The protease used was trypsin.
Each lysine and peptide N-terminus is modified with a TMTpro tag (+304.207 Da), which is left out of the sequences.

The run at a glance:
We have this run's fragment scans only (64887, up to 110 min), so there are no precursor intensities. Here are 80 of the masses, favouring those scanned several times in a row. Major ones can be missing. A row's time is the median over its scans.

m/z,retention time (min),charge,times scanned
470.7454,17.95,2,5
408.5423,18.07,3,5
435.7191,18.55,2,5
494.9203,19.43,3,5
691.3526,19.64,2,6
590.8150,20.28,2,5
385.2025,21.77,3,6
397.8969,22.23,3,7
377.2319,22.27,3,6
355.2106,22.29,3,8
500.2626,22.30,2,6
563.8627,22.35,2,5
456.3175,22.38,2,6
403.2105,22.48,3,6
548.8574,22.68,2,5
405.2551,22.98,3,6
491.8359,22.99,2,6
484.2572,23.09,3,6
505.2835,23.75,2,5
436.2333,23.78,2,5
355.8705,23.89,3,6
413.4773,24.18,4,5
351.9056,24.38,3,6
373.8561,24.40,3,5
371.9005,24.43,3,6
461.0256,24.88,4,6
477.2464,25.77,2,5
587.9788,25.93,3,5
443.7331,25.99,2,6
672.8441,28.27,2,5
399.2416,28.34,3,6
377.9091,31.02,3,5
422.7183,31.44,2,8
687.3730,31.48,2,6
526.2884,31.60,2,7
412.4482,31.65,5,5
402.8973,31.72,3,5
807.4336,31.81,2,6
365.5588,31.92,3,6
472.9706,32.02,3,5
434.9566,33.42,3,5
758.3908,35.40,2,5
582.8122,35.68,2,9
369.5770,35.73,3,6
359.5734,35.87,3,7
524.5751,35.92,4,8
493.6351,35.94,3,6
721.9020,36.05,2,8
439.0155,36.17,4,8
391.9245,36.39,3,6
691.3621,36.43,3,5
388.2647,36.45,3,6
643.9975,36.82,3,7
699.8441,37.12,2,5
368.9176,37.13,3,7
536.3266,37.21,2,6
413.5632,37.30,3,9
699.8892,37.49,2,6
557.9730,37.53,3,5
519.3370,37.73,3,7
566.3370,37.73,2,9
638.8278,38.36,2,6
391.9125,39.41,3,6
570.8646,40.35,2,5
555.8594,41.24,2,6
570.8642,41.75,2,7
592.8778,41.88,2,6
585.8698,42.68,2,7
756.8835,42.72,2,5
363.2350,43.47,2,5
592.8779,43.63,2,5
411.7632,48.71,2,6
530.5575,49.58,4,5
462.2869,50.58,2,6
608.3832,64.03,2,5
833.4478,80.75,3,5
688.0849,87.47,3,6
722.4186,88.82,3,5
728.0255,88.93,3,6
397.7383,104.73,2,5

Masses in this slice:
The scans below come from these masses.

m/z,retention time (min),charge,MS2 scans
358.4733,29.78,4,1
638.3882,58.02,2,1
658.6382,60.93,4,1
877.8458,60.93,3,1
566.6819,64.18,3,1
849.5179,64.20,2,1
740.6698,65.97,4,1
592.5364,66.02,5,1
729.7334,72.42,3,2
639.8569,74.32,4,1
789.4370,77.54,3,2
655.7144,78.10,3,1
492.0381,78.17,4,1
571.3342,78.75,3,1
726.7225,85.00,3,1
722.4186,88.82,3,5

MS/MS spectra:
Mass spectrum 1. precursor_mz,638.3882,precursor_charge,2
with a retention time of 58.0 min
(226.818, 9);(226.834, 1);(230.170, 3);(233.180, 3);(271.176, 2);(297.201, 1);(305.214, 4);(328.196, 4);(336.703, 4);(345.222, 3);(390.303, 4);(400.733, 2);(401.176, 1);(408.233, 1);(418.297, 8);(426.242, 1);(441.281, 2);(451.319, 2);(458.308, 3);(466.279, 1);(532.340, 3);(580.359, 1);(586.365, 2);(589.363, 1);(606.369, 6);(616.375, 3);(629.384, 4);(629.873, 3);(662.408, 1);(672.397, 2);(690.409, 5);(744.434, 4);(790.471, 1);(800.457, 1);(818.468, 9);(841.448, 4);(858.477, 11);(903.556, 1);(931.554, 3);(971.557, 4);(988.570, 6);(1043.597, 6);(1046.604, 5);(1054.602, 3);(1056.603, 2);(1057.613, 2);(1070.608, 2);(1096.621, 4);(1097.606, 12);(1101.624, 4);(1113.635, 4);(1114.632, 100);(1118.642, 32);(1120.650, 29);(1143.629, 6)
Possible identities:
1. INGTQLGLR [confident]
Identified fragments: 271.176 [y(2)-NH3], 305.214 [tag ion], 328.196 [y(3)-NH3], 345.222 [y(3)], 390.303 [a(1)], 401.176 [internal-NGTQ], 418.297 [b(1)], 441.281 [y(4)-NH3], 458.308 [y(4)], 532.340 [b(2)], 586.365 [y(5)], 589.363 [b(3)], 629.384 [precursor-H2O^2], 629.873 [precursor-NH3^2], 672.397 [b(4)-H2O], 690.409 [b(4)], 744.434 [y(7)], 790.471 [a(5)], 800.457 [b(5)-H2O], 818.468 [b(5)], 841.448 [y(8)-NH3], 858.477 [y(8)], 903.556 [a(6)], 931.554 [b(6)], 988.570 [b(7)]

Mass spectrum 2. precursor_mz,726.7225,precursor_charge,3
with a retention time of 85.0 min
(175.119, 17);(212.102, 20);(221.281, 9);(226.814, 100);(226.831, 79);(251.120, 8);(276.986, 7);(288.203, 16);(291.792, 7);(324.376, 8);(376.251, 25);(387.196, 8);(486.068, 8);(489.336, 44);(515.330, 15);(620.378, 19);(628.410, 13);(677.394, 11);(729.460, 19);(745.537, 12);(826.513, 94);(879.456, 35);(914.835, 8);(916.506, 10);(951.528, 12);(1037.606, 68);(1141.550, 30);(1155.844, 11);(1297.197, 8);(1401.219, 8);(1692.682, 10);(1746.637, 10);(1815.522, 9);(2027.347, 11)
Possible identities:
1. ALMGSDFDPNPTLGAVLR [confident]
Identified fragments: 175.119 [y(1)], 212.102 [internal-PN], 288.203 [y(2)], 376.251 [b(1)], 489.336 [b(2)], 515.330 [y(5)], 620.378 [b(3)], 628.410 [y(6)], 677.394 [b(4)], 729.460 [y(7)], 826.513 [y(8)], 879.456 [b(6)], 1037.606 [y(10)], 1141.550 [b(8)]

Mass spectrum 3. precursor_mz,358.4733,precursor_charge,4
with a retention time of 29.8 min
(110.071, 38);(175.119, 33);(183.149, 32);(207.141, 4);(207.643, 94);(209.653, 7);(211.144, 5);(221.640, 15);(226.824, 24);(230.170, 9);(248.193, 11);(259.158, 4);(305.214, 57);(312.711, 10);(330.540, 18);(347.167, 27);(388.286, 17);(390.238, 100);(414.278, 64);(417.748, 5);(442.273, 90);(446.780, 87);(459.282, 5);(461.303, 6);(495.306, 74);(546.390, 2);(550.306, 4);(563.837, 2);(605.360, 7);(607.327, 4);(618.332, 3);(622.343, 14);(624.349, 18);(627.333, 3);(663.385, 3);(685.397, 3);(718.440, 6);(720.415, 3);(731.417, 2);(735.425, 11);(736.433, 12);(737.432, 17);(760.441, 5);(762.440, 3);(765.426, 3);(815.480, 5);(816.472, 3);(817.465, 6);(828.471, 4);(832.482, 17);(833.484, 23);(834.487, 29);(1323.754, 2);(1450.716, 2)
Possible identities:
1. HPLKGDR [confident]
Identified fragments: 110.071 [imm. H], 175.119 [y(1)], 183.149 [internal-PL-CO], 211.144 [internal-PL], 221.640 [b(1)^2], 305.214 [tag ion], 330.540 [y(6)^3], 347.167 [y(3)], 390.238 [y(4)^2], 414.278 [a(1)], 442.273 [b(1)], 446.780 [y(5)^2], 495.306 [y(6)^2], 546.390 [internal-LK], 605.360 [internal-KGD], 718.440 [internal-LKGD], 762.440 [y(4)-NH3]

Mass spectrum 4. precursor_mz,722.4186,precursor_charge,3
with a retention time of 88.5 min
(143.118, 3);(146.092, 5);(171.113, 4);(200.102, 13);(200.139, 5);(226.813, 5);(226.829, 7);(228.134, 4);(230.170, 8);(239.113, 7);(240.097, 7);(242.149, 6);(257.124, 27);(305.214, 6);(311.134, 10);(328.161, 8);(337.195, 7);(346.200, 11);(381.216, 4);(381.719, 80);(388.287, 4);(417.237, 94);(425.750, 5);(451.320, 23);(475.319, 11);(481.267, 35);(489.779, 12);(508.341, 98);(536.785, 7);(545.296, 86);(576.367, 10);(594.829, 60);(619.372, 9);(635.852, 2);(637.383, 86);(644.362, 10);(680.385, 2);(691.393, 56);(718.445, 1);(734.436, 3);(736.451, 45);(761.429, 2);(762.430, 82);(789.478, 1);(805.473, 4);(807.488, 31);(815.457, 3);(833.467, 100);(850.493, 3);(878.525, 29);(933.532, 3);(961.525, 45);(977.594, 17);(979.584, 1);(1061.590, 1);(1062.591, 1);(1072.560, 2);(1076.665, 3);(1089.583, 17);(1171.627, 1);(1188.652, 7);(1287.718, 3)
Possible identities:
1. GLTDAAQQVVAAVEGK [confident]
Identified fragments: 143.118 [internal-VA-CO], 171.113 [internal-VA], 200.102 [internal-AQ], 200.139 [internal-QV-CO], 228.134 [internal-QV], 242.149 [internal-VAA], 257.124 [internal-QQ], 305.214 [tag ion], 328.161 [internal-AQQ], 451.320 [y(1)], 475.319 [b(2)], 508.341 [y(2)], 576.367 [b(3)], 619.372 [y(3)-H2O], 637.383 [y(3)], 691.393 [b(4)], 718.445 [y(4)-H2O], 734.436 [a(5)], 736.451 [y(4)], 762.430 [b(5)], 789.478 [y(5)-H2O], 805.473 [a(6)], 807.488 [y(5)], 815.457 [b(6)-H2O], 833.467 [b(6)], 878.525 [y(6)], 933.532 [a(7)], 961.525 [b(7)], 977.594 [y(7)], 1061.590 [a(8)], 1062.591 [a(8)+i], 1072.560 [b(8)-NH3], 1076.665 [y(8)], 1089.583 [b(8)], 1171.627 [b(9)-NH3], 1188.652 [b(9)], 1287.718 [b(10)]

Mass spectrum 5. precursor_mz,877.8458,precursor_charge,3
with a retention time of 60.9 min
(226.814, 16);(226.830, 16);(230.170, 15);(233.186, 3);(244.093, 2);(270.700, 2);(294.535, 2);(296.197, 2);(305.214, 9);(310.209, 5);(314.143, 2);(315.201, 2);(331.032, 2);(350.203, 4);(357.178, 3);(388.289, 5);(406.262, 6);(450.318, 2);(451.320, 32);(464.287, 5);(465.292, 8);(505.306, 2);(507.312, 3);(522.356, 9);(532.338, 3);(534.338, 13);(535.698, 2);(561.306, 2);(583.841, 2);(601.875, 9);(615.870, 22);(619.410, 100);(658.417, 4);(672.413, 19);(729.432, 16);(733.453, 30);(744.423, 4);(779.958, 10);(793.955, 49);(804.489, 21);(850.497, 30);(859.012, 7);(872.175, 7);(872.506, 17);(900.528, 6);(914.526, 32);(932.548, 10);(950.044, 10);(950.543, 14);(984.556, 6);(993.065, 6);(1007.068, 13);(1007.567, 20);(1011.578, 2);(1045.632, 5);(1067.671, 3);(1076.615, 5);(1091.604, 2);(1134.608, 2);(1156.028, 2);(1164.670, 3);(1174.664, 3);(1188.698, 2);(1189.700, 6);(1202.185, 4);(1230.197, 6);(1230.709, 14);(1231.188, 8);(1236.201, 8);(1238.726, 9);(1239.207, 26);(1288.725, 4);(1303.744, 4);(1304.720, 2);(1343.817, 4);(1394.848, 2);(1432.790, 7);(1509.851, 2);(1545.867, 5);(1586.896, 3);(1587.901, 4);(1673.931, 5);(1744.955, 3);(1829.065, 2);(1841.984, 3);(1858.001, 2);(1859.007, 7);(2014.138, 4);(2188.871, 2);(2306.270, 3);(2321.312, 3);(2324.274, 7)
Possible identities:
1. TTQKYINELQANPAK [confident]
Identified fragments: 244.093 [internal-NE], 305.214 [tag ion], 310.209 [y(3)^2], 314.143 [internal-QAN], 357.178 [internal-INE], 406.262 [b(1)], 451.320 [y(1)], 507.312 [b(2)], 522.356 [y(2)], 534.338 [b(4)^2], 615.870 [b(5)^2], 619.410 [y(3)], 672.413 [b(6)^2], 729.432 [b(7)^2], 733.453 [y(4)], 793.955 [b(8)^2], 804.489 [y(5)], 850.497 [b(9)^2], 872.175 [precursor-NH3^3], 872.506 [precursor-NH3^3+i], 914.526 [b(10)^2], 932.548 [y(6)], 950.044 [b(11)^2], 950.543 [b(11)^2+i], 1007.068 [b(12)^2], 1007.567 [b(12)^2+i], 1045.632 [y(7)], 1067.671 [b(4)], 1174.664 [y(8)], 1288.725 [y(9)], 1343.817 [b(6)], 1586.896 [b(8)], 1587.901 [b(8)+i]

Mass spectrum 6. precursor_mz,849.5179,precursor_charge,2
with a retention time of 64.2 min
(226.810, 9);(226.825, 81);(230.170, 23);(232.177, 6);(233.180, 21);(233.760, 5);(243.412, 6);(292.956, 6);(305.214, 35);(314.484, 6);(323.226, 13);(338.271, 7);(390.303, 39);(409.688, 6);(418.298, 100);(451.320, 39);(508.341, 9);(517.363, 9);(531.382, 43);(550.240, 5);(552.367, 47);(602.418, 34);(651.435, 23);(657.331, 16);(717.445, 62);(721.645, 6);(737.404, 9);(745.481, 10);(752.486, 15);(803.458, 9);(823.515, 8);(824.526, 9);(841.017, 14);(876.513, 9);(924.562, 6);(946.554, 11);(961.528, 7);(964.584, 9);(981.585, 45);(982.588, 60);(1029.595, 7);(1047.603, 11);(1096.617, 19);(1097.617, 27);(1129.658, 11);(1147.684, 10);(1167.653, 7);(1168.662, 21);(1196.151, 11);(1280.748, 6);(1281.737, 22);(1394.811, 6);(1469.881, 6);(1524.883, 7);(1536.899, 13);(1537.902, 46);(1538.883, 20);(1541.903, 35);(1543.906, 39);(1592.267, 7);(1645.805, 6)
Possible identities:
1. LLAN[Deamidated]GTATVTK [confident]
Identified fragments: 305.214 [tag ion], 390.303 [a(1)], 418.298 [b(1)], 451.320 [y(1)], 531.382 [b(2)], 552.367 [y(2)], 602.418 [b(3)], 651.435 [y(3)], 717.445 [b(4)], 752.486 [y(4)], 823.515 [y(5)], 924.562 [y(6)], 946.554 [b(7)], 981.585 [y(7)], 1029.595 [b(8)-H2O], 1047.603 [b(8)], 1096.617 [y(8)], 1167.653 [y(9)], 1280.748 [y(10)]

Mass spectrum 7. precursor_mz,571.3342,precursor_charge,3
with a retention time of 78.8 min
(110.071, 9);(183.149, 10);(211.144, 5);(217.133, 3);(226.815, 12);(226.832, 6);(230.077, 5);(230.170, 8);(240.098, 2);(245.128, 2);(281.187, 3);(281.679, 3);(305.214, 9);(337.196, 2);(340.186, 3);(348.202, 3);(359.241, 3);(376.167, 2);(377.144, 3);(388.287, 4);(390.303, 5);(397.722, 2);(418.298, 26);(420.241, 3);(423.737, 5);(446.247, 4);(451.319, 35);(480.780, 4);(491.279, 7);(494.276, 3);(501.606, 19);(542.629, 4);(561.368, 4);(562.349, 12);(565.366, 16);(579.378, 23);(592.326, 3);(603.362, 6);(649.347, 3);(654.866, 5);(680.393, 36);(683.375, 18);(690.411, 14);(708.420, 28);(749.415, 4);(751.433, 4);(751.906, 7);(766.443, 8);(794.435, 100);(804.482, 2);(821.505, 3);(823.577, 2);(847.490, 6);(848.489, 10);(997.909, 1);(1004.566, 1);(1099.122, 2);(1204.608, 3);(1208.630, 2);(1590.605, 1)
Possible identities:
1. LFDNPLEQK [confident]
Identified fragments: 183.149 [internal-PL-CO], 211.144 [internal-PL], 230.077 [internal-DN], 281.679 [y(2)-NH3^2], 305.214 [tag ion], 340.186 [internal-PLE], 377.144 [internal-FDN], 390.303 [a(1)], 418.298 [b(1)], 451.319 [y(1)], 561.368 [y(2)-H2O], 562.349 [y(2)-NH3], 565.366 [b(2)], 579.378 [y(2)], 680.393 [b(3)], 690.411 [y(3)-H2O], 708.420 [y(3)], 766.443 [a(4)], 794.435 [b(4)], 804.482 [y(4)-NH3], 821.505 [y(4)], 1004.566 [b(6)]
Likely interfering peptide: DATGNTPFMLIAR (3+, m/z 570.98): 359.241 [y(3)], 491.279 [b(2)], 592.326 [b(3)], 603.362 [y(5)], 649.347 [b(4)], 847.490 [y(7)]

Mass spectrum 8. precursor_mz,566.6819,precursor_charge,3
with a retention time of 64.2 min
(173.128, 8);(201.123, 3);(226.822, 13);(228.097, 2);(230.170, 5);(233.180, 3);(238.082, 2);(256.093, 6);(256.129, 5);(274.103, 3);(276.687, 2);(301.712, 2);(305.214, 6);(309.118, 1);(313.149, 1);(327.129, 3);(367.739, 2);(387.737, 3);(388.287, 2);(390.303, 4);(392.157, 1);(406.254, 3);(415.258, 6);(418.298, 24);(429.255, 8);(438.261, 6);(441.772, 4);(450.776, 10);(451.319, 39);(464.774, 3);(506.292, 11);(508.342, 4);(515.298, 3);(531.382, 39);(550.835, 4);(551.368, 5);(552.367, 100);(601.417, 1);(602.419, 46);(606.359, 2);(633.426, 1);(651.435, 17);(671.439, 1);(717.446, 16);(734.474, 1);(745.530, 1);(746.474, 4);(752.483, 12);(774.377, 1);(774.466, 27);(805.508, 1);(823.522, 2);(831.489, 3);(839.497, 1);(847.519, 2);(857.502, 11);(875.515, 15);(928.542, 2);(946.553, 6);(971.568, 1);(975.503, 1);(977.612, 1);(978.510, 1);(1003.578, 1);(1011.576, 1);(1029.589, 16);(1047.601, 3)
The same neutral mass as scan 6, at another charge and at about the same time. The peaks in common include scan 6's b(4), b(7), b(8), y(1), y(2), y(3), y(4) and y(5).
Possible identities:
1. LLAN[Deamidated]GTATVTK [confident]
Identified fragments: 173.128 [internal-TV-CO], 201.123 [internal-TV], 256.093 [internal-N[Deamidated]GT-H2O], 274.103 [internal-N[Deamidated]GT], 276.687 [y(2)^2], 305.214 [tag ion], 367.739 [y(4)-H2O^2], 390.303 [a(1)], 418.298 [b(1)], 451.319 [y(1)], 531.382 [b(2)], 552.367 [y(2)], 602.419 [b(3)], 633.426 [y(3)-H2O], 651.435 [y(3)], 717.446 [b(4)], 734.474 [y(4)-H2O], 746.474 [a(5)], 752.483 [y(4)], 774.466 [b(5)], 805.508 [y(5)-H2O], 823.522 [y(5)], 847.519 [a(6)], 857.502 [b(6)-H2O], 875.515 [b(6)], 928.542 [b(7)-H2O], 946.553 [b(7)], 1029.589 [b(8)-H2O], 1047.601 [b(8)]

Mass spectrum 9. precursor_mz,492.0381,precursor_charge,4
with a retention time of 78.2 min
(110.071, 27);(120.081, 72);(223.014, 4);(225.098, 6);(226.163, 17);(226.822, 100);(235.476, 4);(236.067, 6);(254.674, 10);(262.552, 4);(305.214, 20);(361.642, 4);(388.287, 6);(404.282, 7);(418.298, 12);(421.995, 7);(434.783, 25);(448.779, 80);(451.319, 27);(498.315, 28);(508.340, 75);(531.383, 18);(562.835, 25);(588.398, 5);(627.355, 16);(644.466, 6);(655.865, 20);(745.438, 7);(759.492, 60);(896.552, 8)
Possible identities:
1. LLIDHVEEGFGK [confident]
Identified fragments: 110.071 [imm. H], 120.081 [imm. F], 226.163 [y(1)^2], 254.674 [y(2)^2], 305.214 [tag ion], 418.298 [b(1)], 448.779 [b(5)^2], 451.319 [y(1)], 498.315 [b(6)^2], 508.340 [y(2)], 531.383 [b(2)], 562.835 [b(7)^2], 627.355 [b(8)^2], 644.466 [b(3)], 655.865 [b(9)^2], 759.492 [b(4)], 896.552 [b(5)]

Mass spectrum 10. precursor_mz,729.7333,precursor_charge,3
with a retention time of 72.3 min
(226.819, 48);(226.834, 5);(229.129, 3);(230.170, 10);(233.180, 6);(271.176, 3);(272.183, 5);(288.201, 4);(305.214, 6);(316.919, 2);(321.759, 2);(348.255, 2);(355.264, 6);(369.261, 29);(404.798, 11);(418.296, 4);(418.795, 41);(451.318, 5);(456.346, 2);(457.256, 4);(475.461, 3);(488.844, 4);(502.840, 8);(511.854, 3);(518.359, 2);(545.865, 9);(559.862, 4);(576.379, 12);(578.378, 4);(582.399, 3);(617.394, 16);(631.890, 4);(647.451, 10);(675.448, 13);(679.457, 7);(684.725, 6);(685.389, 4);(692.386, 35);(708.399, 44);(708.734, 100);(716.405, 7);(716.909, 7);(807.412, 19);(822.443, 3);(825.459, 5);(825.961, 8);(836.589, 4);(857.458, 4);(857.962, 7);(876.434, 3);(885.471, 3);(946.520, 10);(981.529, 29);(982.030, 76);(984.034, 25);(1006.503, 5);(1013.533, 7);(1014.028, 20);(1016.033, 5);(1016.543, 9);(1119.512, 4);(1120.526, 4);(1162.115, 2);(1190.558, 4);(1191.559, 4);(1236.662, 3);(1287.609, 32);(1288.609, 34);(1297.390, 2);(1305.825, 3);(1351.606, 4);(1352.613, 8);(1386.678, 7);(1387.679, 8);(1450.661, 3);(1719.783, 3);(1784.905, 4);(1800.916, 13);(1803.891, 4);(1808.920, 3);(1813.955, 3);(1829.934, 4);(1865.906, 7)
Possible identities:
1. KVPANM[Oxidation]DDFAWLR [confident]
Identified fragments: 229.129 [y(3)-NH3^2], 271.176 [y(2)-NH3], 288.201 [y(2)], 305.214 [tag ion], 369.261 [b(1)^2], 418.795 [b(2)^2], 457.256 [y(3)-NH3], 502.840 [b(4)^2], 559.862 [b(5)^2], 692.386 [y(5)], 708.399 [precursor-CH4SO^3], 708.734 [precursor-CH4SO^3+i], 807.412 [y(6)], 836.589 [b(2)], 857.458 [b(10)^2], 857.962 [b(10)^2+i], 1119.512 [y(9)-CH4SO], 1120.526 [y(9)-CH4SO+i], 1190.558 [y(10)-CH4SO], 1191.559 [y(10)-CH4SO+i], 1287.609 [y(11)-CH4SO], 1288.609 [y(11)-CH4SO+i], 1351.606 [y(11)], 1386.678 [y(12)-CH4SO], 1387.679 [y(12)-CH4SO+i]

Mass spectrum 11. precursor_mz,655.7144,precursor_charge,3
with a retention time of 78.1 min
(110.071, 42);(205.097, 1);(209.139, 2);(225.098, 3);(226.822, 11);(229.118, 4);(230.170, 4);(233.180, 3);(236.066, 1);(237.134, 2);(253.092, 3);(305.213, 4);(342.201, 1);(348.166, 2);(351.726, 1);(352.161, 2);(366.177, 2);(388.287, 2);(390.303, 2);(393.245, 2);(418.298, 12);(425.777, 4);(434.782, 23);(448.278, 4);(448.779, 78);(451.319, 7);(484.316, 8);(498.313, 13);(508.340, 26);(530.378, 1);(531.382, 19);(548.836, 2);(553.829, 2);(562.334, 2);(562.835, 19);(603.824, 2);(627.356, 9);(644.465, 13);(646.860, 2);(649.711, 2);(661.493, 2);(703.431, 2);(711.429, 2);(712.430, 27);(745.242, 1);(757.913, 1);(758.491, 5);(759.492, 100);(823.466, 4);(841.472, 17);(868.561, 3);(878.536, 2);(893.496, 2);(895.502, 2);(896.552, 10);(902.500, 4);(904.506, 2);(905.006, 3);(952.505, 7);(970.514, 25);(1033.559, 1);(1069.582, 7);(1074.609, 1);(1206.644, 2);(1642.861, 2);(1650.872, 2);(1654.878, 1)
The same neutral mass as scan 9, in a different charge state and at about the same time. Shared peaks include scan 9's b(4), b(5), b(5)^2, b(6)^2, b(7)^2, b(8)^2, y(1) and y(2).
Possible identities:
1. LLIDHVEEGFGK [confident]
Identified fragments: 110.071 [imm. H], 205.097 [internal-GF], 209.139 [internal-HV-CO], 225.098 [internal-DH-CO], 229.118 [internal-ID], 237.134 [internal-HV], 253.092 [internal-DH], 305.213 [tag ion], 342.201 [internal-LID], 352.161 [internal-DHV], 366.177 [internal-IDH], 390.303 [a(1)], 418.298 [b(1)], 448.779 [b(5)^2], 451.319 [y(1)], 498.313 [b(6)^2], 508.340 [y(2)], 531.382 [b(2)], 553.829 [b(7)-H2O^2], 562.835 [b(7)^2], 603.824 [y(8)^2], 627.356 [b(8)^2], 644.465 [b(3)], 646.860 [b(9)-H2O^2], 649.711 [precursor-H2O^3], 712.430 [y(4)], 757.913 [b(11)^2], 759.492 [b(4)], 823.466 [y(5)-H2O], 841.472 [y(5)], 868.561 [a(5)], 878.536 [b(5)-H2O], 896.552 [b(5)], 952.505 [y(6)-H2O], 970.514 [y(6)], 1069.582 [y(7)], 1206.644 [y(8)]

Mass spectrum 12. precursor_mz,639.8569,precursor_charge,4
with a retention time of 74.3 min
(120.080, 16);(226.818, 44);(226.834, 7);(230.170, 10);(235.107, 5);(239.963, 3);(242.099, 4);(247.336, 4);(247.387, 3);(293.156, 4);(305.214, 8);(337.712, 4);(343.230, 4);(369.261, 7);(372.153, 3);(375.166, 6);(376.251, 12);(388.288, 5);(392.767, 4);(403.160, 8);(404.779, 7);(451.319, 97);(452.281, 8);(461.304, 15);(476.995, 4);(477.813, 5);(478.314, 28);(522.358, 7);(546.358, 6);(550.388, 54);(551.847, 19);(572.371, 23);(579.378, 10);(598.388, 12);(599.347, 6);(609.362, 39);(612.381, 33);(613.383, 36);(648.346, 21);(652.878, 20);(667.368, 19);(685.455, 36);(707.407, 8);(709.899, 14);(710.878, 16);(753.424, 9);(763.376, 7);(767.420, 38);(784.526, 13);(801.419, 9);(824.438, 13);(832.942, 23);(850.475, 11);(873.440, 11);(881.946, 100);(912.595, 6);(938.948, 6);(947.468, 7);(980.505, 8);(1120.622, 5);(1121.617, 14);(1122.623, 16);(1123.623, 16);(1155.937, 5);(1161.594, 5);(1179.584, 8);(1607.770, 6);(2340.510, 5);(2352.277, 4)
Possible identities:
1. KAFFDSNNDDMLVK [confident]
Identified fragments: 120.080 [imm. F], 305.214 [tag ion], 369.261 [b(1)^2], 404.779 [b(2)^2], 451.319 [y(1)], 478.314 [b(3)^2], 550.388 [y(2)], 551.847 [b(4)^2], 609.362 [b(5)^2], 652.878 [b(6)^2], 709.899 [b(7)^2], 824.438 [b(9)^2], 873.440 [b(10)-NH3^2], 881.946 [b(10)^2], 938.948 [b(11)-NH3^2], 947.468 [b(11)^2]

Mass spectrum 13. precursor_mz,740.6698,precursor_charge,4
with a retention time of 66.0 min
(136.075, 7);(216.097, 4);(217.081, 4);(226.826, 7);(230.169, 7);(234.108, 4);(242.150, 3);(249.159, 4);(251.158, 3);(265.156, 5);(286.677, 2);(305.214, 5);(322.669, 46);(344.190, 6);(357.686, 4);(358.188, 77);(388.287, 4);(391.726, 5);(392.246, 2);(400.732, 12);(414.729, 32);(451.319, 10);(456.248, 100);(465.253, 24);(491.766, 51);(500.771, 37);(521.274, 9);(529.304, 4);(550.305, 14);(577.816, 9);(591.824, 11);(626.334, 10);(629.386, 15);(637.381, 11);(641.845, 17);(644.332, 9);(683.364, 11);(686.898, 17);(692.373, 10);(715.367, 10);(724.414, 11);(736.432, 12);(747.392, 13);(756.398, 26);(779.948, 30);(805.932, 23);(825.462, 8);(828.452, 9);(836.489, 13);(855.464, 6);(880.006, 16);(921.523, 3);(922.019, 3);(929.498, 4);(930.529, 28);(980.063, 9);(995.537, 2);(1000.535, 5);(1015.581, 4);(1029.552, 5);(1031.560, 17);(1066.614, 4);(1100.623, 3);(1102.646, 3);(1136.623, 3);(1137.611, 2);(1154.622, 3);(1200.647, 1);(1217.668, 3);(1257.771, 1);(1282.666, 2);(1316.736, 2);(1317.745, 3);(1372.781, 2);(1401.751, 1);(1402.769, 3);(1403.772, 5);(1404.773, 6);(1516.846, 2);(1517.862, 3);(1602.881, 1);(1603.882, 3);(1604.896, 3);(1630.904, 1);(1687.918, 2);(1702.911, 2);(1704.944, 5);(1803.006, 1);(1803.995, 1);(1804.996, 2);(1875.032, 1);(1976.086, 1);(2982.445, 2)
Possible identities:
1. SHDALTAVTSLSVDKTSGEK with an M+1 precursor [confident]
Identified fragments: 265.156 [b(2)^2], 305.214 [tag ion], 322.669 [b(3)^2], 358.188 [b(4)^2], 392.246 [b(1)], 414.729 [b(5)^2], 451.319 [y(1)], 456.248 [b(6)-H2O^2], 465.253 [b(6)^2], 491.766 [b(7)-H2O^2], 500.771 [b(7)^2], 529.304 [b(2)], 550.305 [b(8)^2], 591.824 [b(9)-H2O^2], 629.386 [y(6)^2], 637.381 [y(3)], 644.332 [b(3)], 686.898 [y(7)^2], 715.367 [b(4)], 724.414 [y(4)], 736.432 [y(8)^2], 779.948 [y(9)^2], 825.462 [y(5)], 828.452 [b(5)], 836.489 [y(10)^2], 880.006 [y(11)^2], 921.523 [y(12)-H2O^2], 922.019 [y(12)-NH3^2], 929.498 [b(6)], 930.529 [y(12)^2], 980.063 [y(13)^2], 1000.535 [b(7)], 1015.581 [y(14)^2], 1200.647 [b(9)], 1257.771 [y(6)], 1372.781 [y(7)]

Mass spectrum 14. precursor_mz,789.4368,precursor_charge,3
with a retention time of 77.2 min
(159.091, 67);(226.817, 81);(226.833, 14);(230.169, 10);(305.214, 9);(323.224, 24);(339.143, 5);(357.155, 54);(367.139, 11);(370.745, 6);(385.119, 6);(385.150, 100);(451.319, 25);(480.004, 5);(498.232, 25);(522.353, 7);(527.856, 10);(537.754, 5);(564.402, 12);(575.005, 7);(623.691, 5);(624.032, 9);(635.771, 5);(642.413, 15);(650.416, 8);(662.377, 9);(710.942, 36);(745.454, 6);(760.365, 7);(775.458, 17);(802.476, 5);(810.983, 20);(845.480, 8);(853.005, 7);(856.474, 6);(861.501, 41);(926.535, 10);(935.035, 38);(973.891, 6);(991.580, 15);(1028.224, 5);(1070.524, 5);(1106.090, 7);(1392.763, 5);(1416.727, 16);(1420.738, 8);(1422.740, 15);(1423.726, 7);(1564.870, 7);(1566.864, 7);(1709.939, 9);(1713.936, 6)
Possible identities: unassigned

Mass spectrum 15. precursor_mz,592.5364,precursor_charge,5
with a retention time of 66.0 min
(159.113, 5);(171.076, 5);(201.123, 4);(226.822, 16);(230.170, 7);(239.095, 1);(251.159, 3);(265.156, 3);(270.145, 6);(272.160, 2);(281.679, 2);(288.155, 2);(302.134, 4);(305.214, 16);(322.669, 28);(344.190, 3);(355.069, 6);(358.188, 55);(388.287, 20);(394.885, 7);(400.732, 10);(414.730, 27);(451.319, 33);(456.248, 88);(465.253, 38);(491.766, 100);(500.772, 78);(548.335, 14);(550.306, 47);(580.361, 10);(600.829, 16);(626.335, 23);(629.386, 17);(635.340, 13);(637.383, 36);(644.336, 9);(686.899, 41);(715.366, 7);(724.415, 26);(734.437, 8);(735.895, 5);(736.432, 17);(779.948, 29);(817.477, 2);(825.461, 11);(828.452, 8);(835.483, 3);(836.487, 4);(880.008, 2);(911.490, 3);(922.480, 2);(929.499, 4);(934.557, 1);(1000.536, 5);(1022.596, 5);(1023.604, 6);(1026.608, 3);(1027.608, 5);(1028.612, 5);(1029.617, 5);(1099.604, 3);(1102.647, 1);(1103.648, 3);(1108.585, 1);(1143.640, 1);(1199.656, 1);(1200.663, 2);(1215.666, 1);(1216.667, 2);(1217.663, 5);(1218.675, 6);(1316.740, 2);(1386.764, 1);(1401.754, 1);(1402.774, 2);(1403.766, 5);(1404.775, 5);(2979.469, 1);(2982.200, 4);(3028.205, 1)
Possible identities:
1. SHDALTAVTSLSVDKTSGEK [confident]
Identified fragments: 201.123 [internal-VT], 265.156 [b(2)^2], 270.145 [internal-VTS-H2O], 272.160 [internal-TAV], 281.679 [y(2)-H2O^2], 288.155 [internal-VTS], 302.134 [internal-SVD], 305.214 [tag ion], 322.669 [b(3)^2], 358.188 [b(4)^2], 414.730 [b(5)^2], 451.319 [y(1)], 456.248 [b(6)-H2O^2], 465.253 [b(6)^2], 491.766 [b(7)-H2O^2], 500.772 [b(7)^2], 548.335 [internal-DK], 550.306 [b(8)^2], 580.361 [y(2)], 600.829 [b(9)^2], 629.386 [y(6)^2], 635.340 [b(10)-H2O^2], 637.383 [y(3)], 644.336 [b(3)], 686.899 [y(7)^2], 715.366 [b(4)], 724.415 [y(4)], 734.437 [internal-SVDK], 736.432 [y(8)^2], 779.948 [y(9)^2], 825.461 [y(5)], 828.452 [b(5)], 836.487 [y(10)^2], 880.008 [y(11)^2], 911.490 [b(6)-H2O], 929.499 [b(6)], 1000.536 [b(7)], 1099.604 [b(8)], 1200.663 [b(9)]

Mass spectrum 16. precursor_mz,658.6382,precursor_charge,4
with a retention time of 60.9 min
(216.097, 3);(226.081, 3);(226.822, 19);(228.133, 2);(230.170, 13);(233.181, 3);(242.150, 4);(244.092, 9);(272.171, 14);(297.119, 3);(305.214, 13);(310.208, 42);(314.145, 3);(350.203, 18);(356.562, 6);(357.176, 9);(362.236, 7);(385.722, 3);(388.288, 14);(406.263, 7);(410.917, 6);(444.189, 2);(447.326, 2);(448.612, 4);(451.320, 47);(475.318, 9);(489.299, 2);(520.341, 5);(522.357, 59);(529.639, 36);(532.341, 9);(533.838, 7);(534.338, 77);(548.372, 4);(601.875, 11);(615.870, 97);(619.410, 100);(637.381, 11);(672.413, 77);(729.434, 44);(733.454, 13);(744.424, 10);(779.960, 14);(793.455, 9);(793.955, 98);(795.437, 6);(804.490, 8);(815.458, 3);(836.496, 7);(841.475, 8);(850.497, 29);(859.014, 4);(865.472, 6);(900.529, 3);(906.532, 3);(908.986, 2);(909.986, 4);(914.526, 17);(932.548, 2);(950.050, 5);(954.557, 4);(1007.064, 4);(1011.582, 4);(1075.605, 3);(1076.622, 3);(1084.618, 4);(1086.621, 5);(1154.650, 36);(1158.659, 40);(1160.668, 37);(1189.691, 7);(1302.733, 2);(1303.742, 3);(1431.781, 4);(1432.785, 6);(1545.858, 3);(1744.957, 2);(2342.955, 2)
Same neutral mass as scan 5, at another charge and at about the same time. The peaks in common include scan 5's b(12)^2, y(1), y(2), y(3), y(3)^2, y(4), y(5) and y(6).
Possible identities:
1. TTQKYINELQANPAK [confident]
Identified fragments: 216.097 [internal-NE-CO], 226.081 [internal-NE-H2O], 228.133 [internal-IN], 242.150 [internal-LQ], 244.092 [internal-NE], 305.214 [tag ion], 310.208 [y(3)^2], 314.145 [internal-QAN], 357.176 [internal-INE], 406.263 [b(1)], 451.320 [y(1)], 489.299 [b(2)-H2O], 522.357 [y(2)], 534.338 [b(4)^2], 615.870 [b(5)^2], 619.410 [y(3)], 672.413 [b(6)^2], 729.434 [b(7)^2], 733.454 [y(4)], 793.955 [b(8)^2], 804.490 [y(5)], 850.497 [b(9)^2], 914.526 [b(10)^2], 932.548 [y(6)], 950.050 [b(11)^2], 1007.064 [b(12)^2]

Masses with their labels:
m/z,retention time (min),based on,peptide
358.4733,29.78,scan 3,HPLKGDR
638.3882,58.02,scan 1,INGTQLGLR
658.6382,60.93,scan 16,TTQKYINELQANPAK
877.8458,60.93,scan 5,TTQKYINELQANPAK
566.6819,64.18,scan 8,LLAN[Deamidated]GTATVTK
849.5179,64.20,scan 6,LLAN[Deamidated]GTATVTK
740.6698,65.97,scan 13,SHDALTAVTSLSVDKTSGEK with an M+1 precursor
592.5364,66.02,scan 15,SHDALTAVTSLSVDKTSGEK
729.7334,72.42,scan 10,KVPANM[Oxidation]DDFAWLR
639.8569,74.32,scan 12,KAFFDSNNDDMLVK
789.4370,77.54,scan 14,unknown
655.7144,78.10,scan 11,LLIDHVEEGFGK
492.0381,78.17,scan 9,LLIDHVEEGFGK
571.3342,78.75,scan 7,LFDNPLEQK
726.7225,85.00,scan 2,ALMGSDFDPNPTLGAVLR
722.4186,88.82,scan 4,GLTDAAQQVVAAVEGK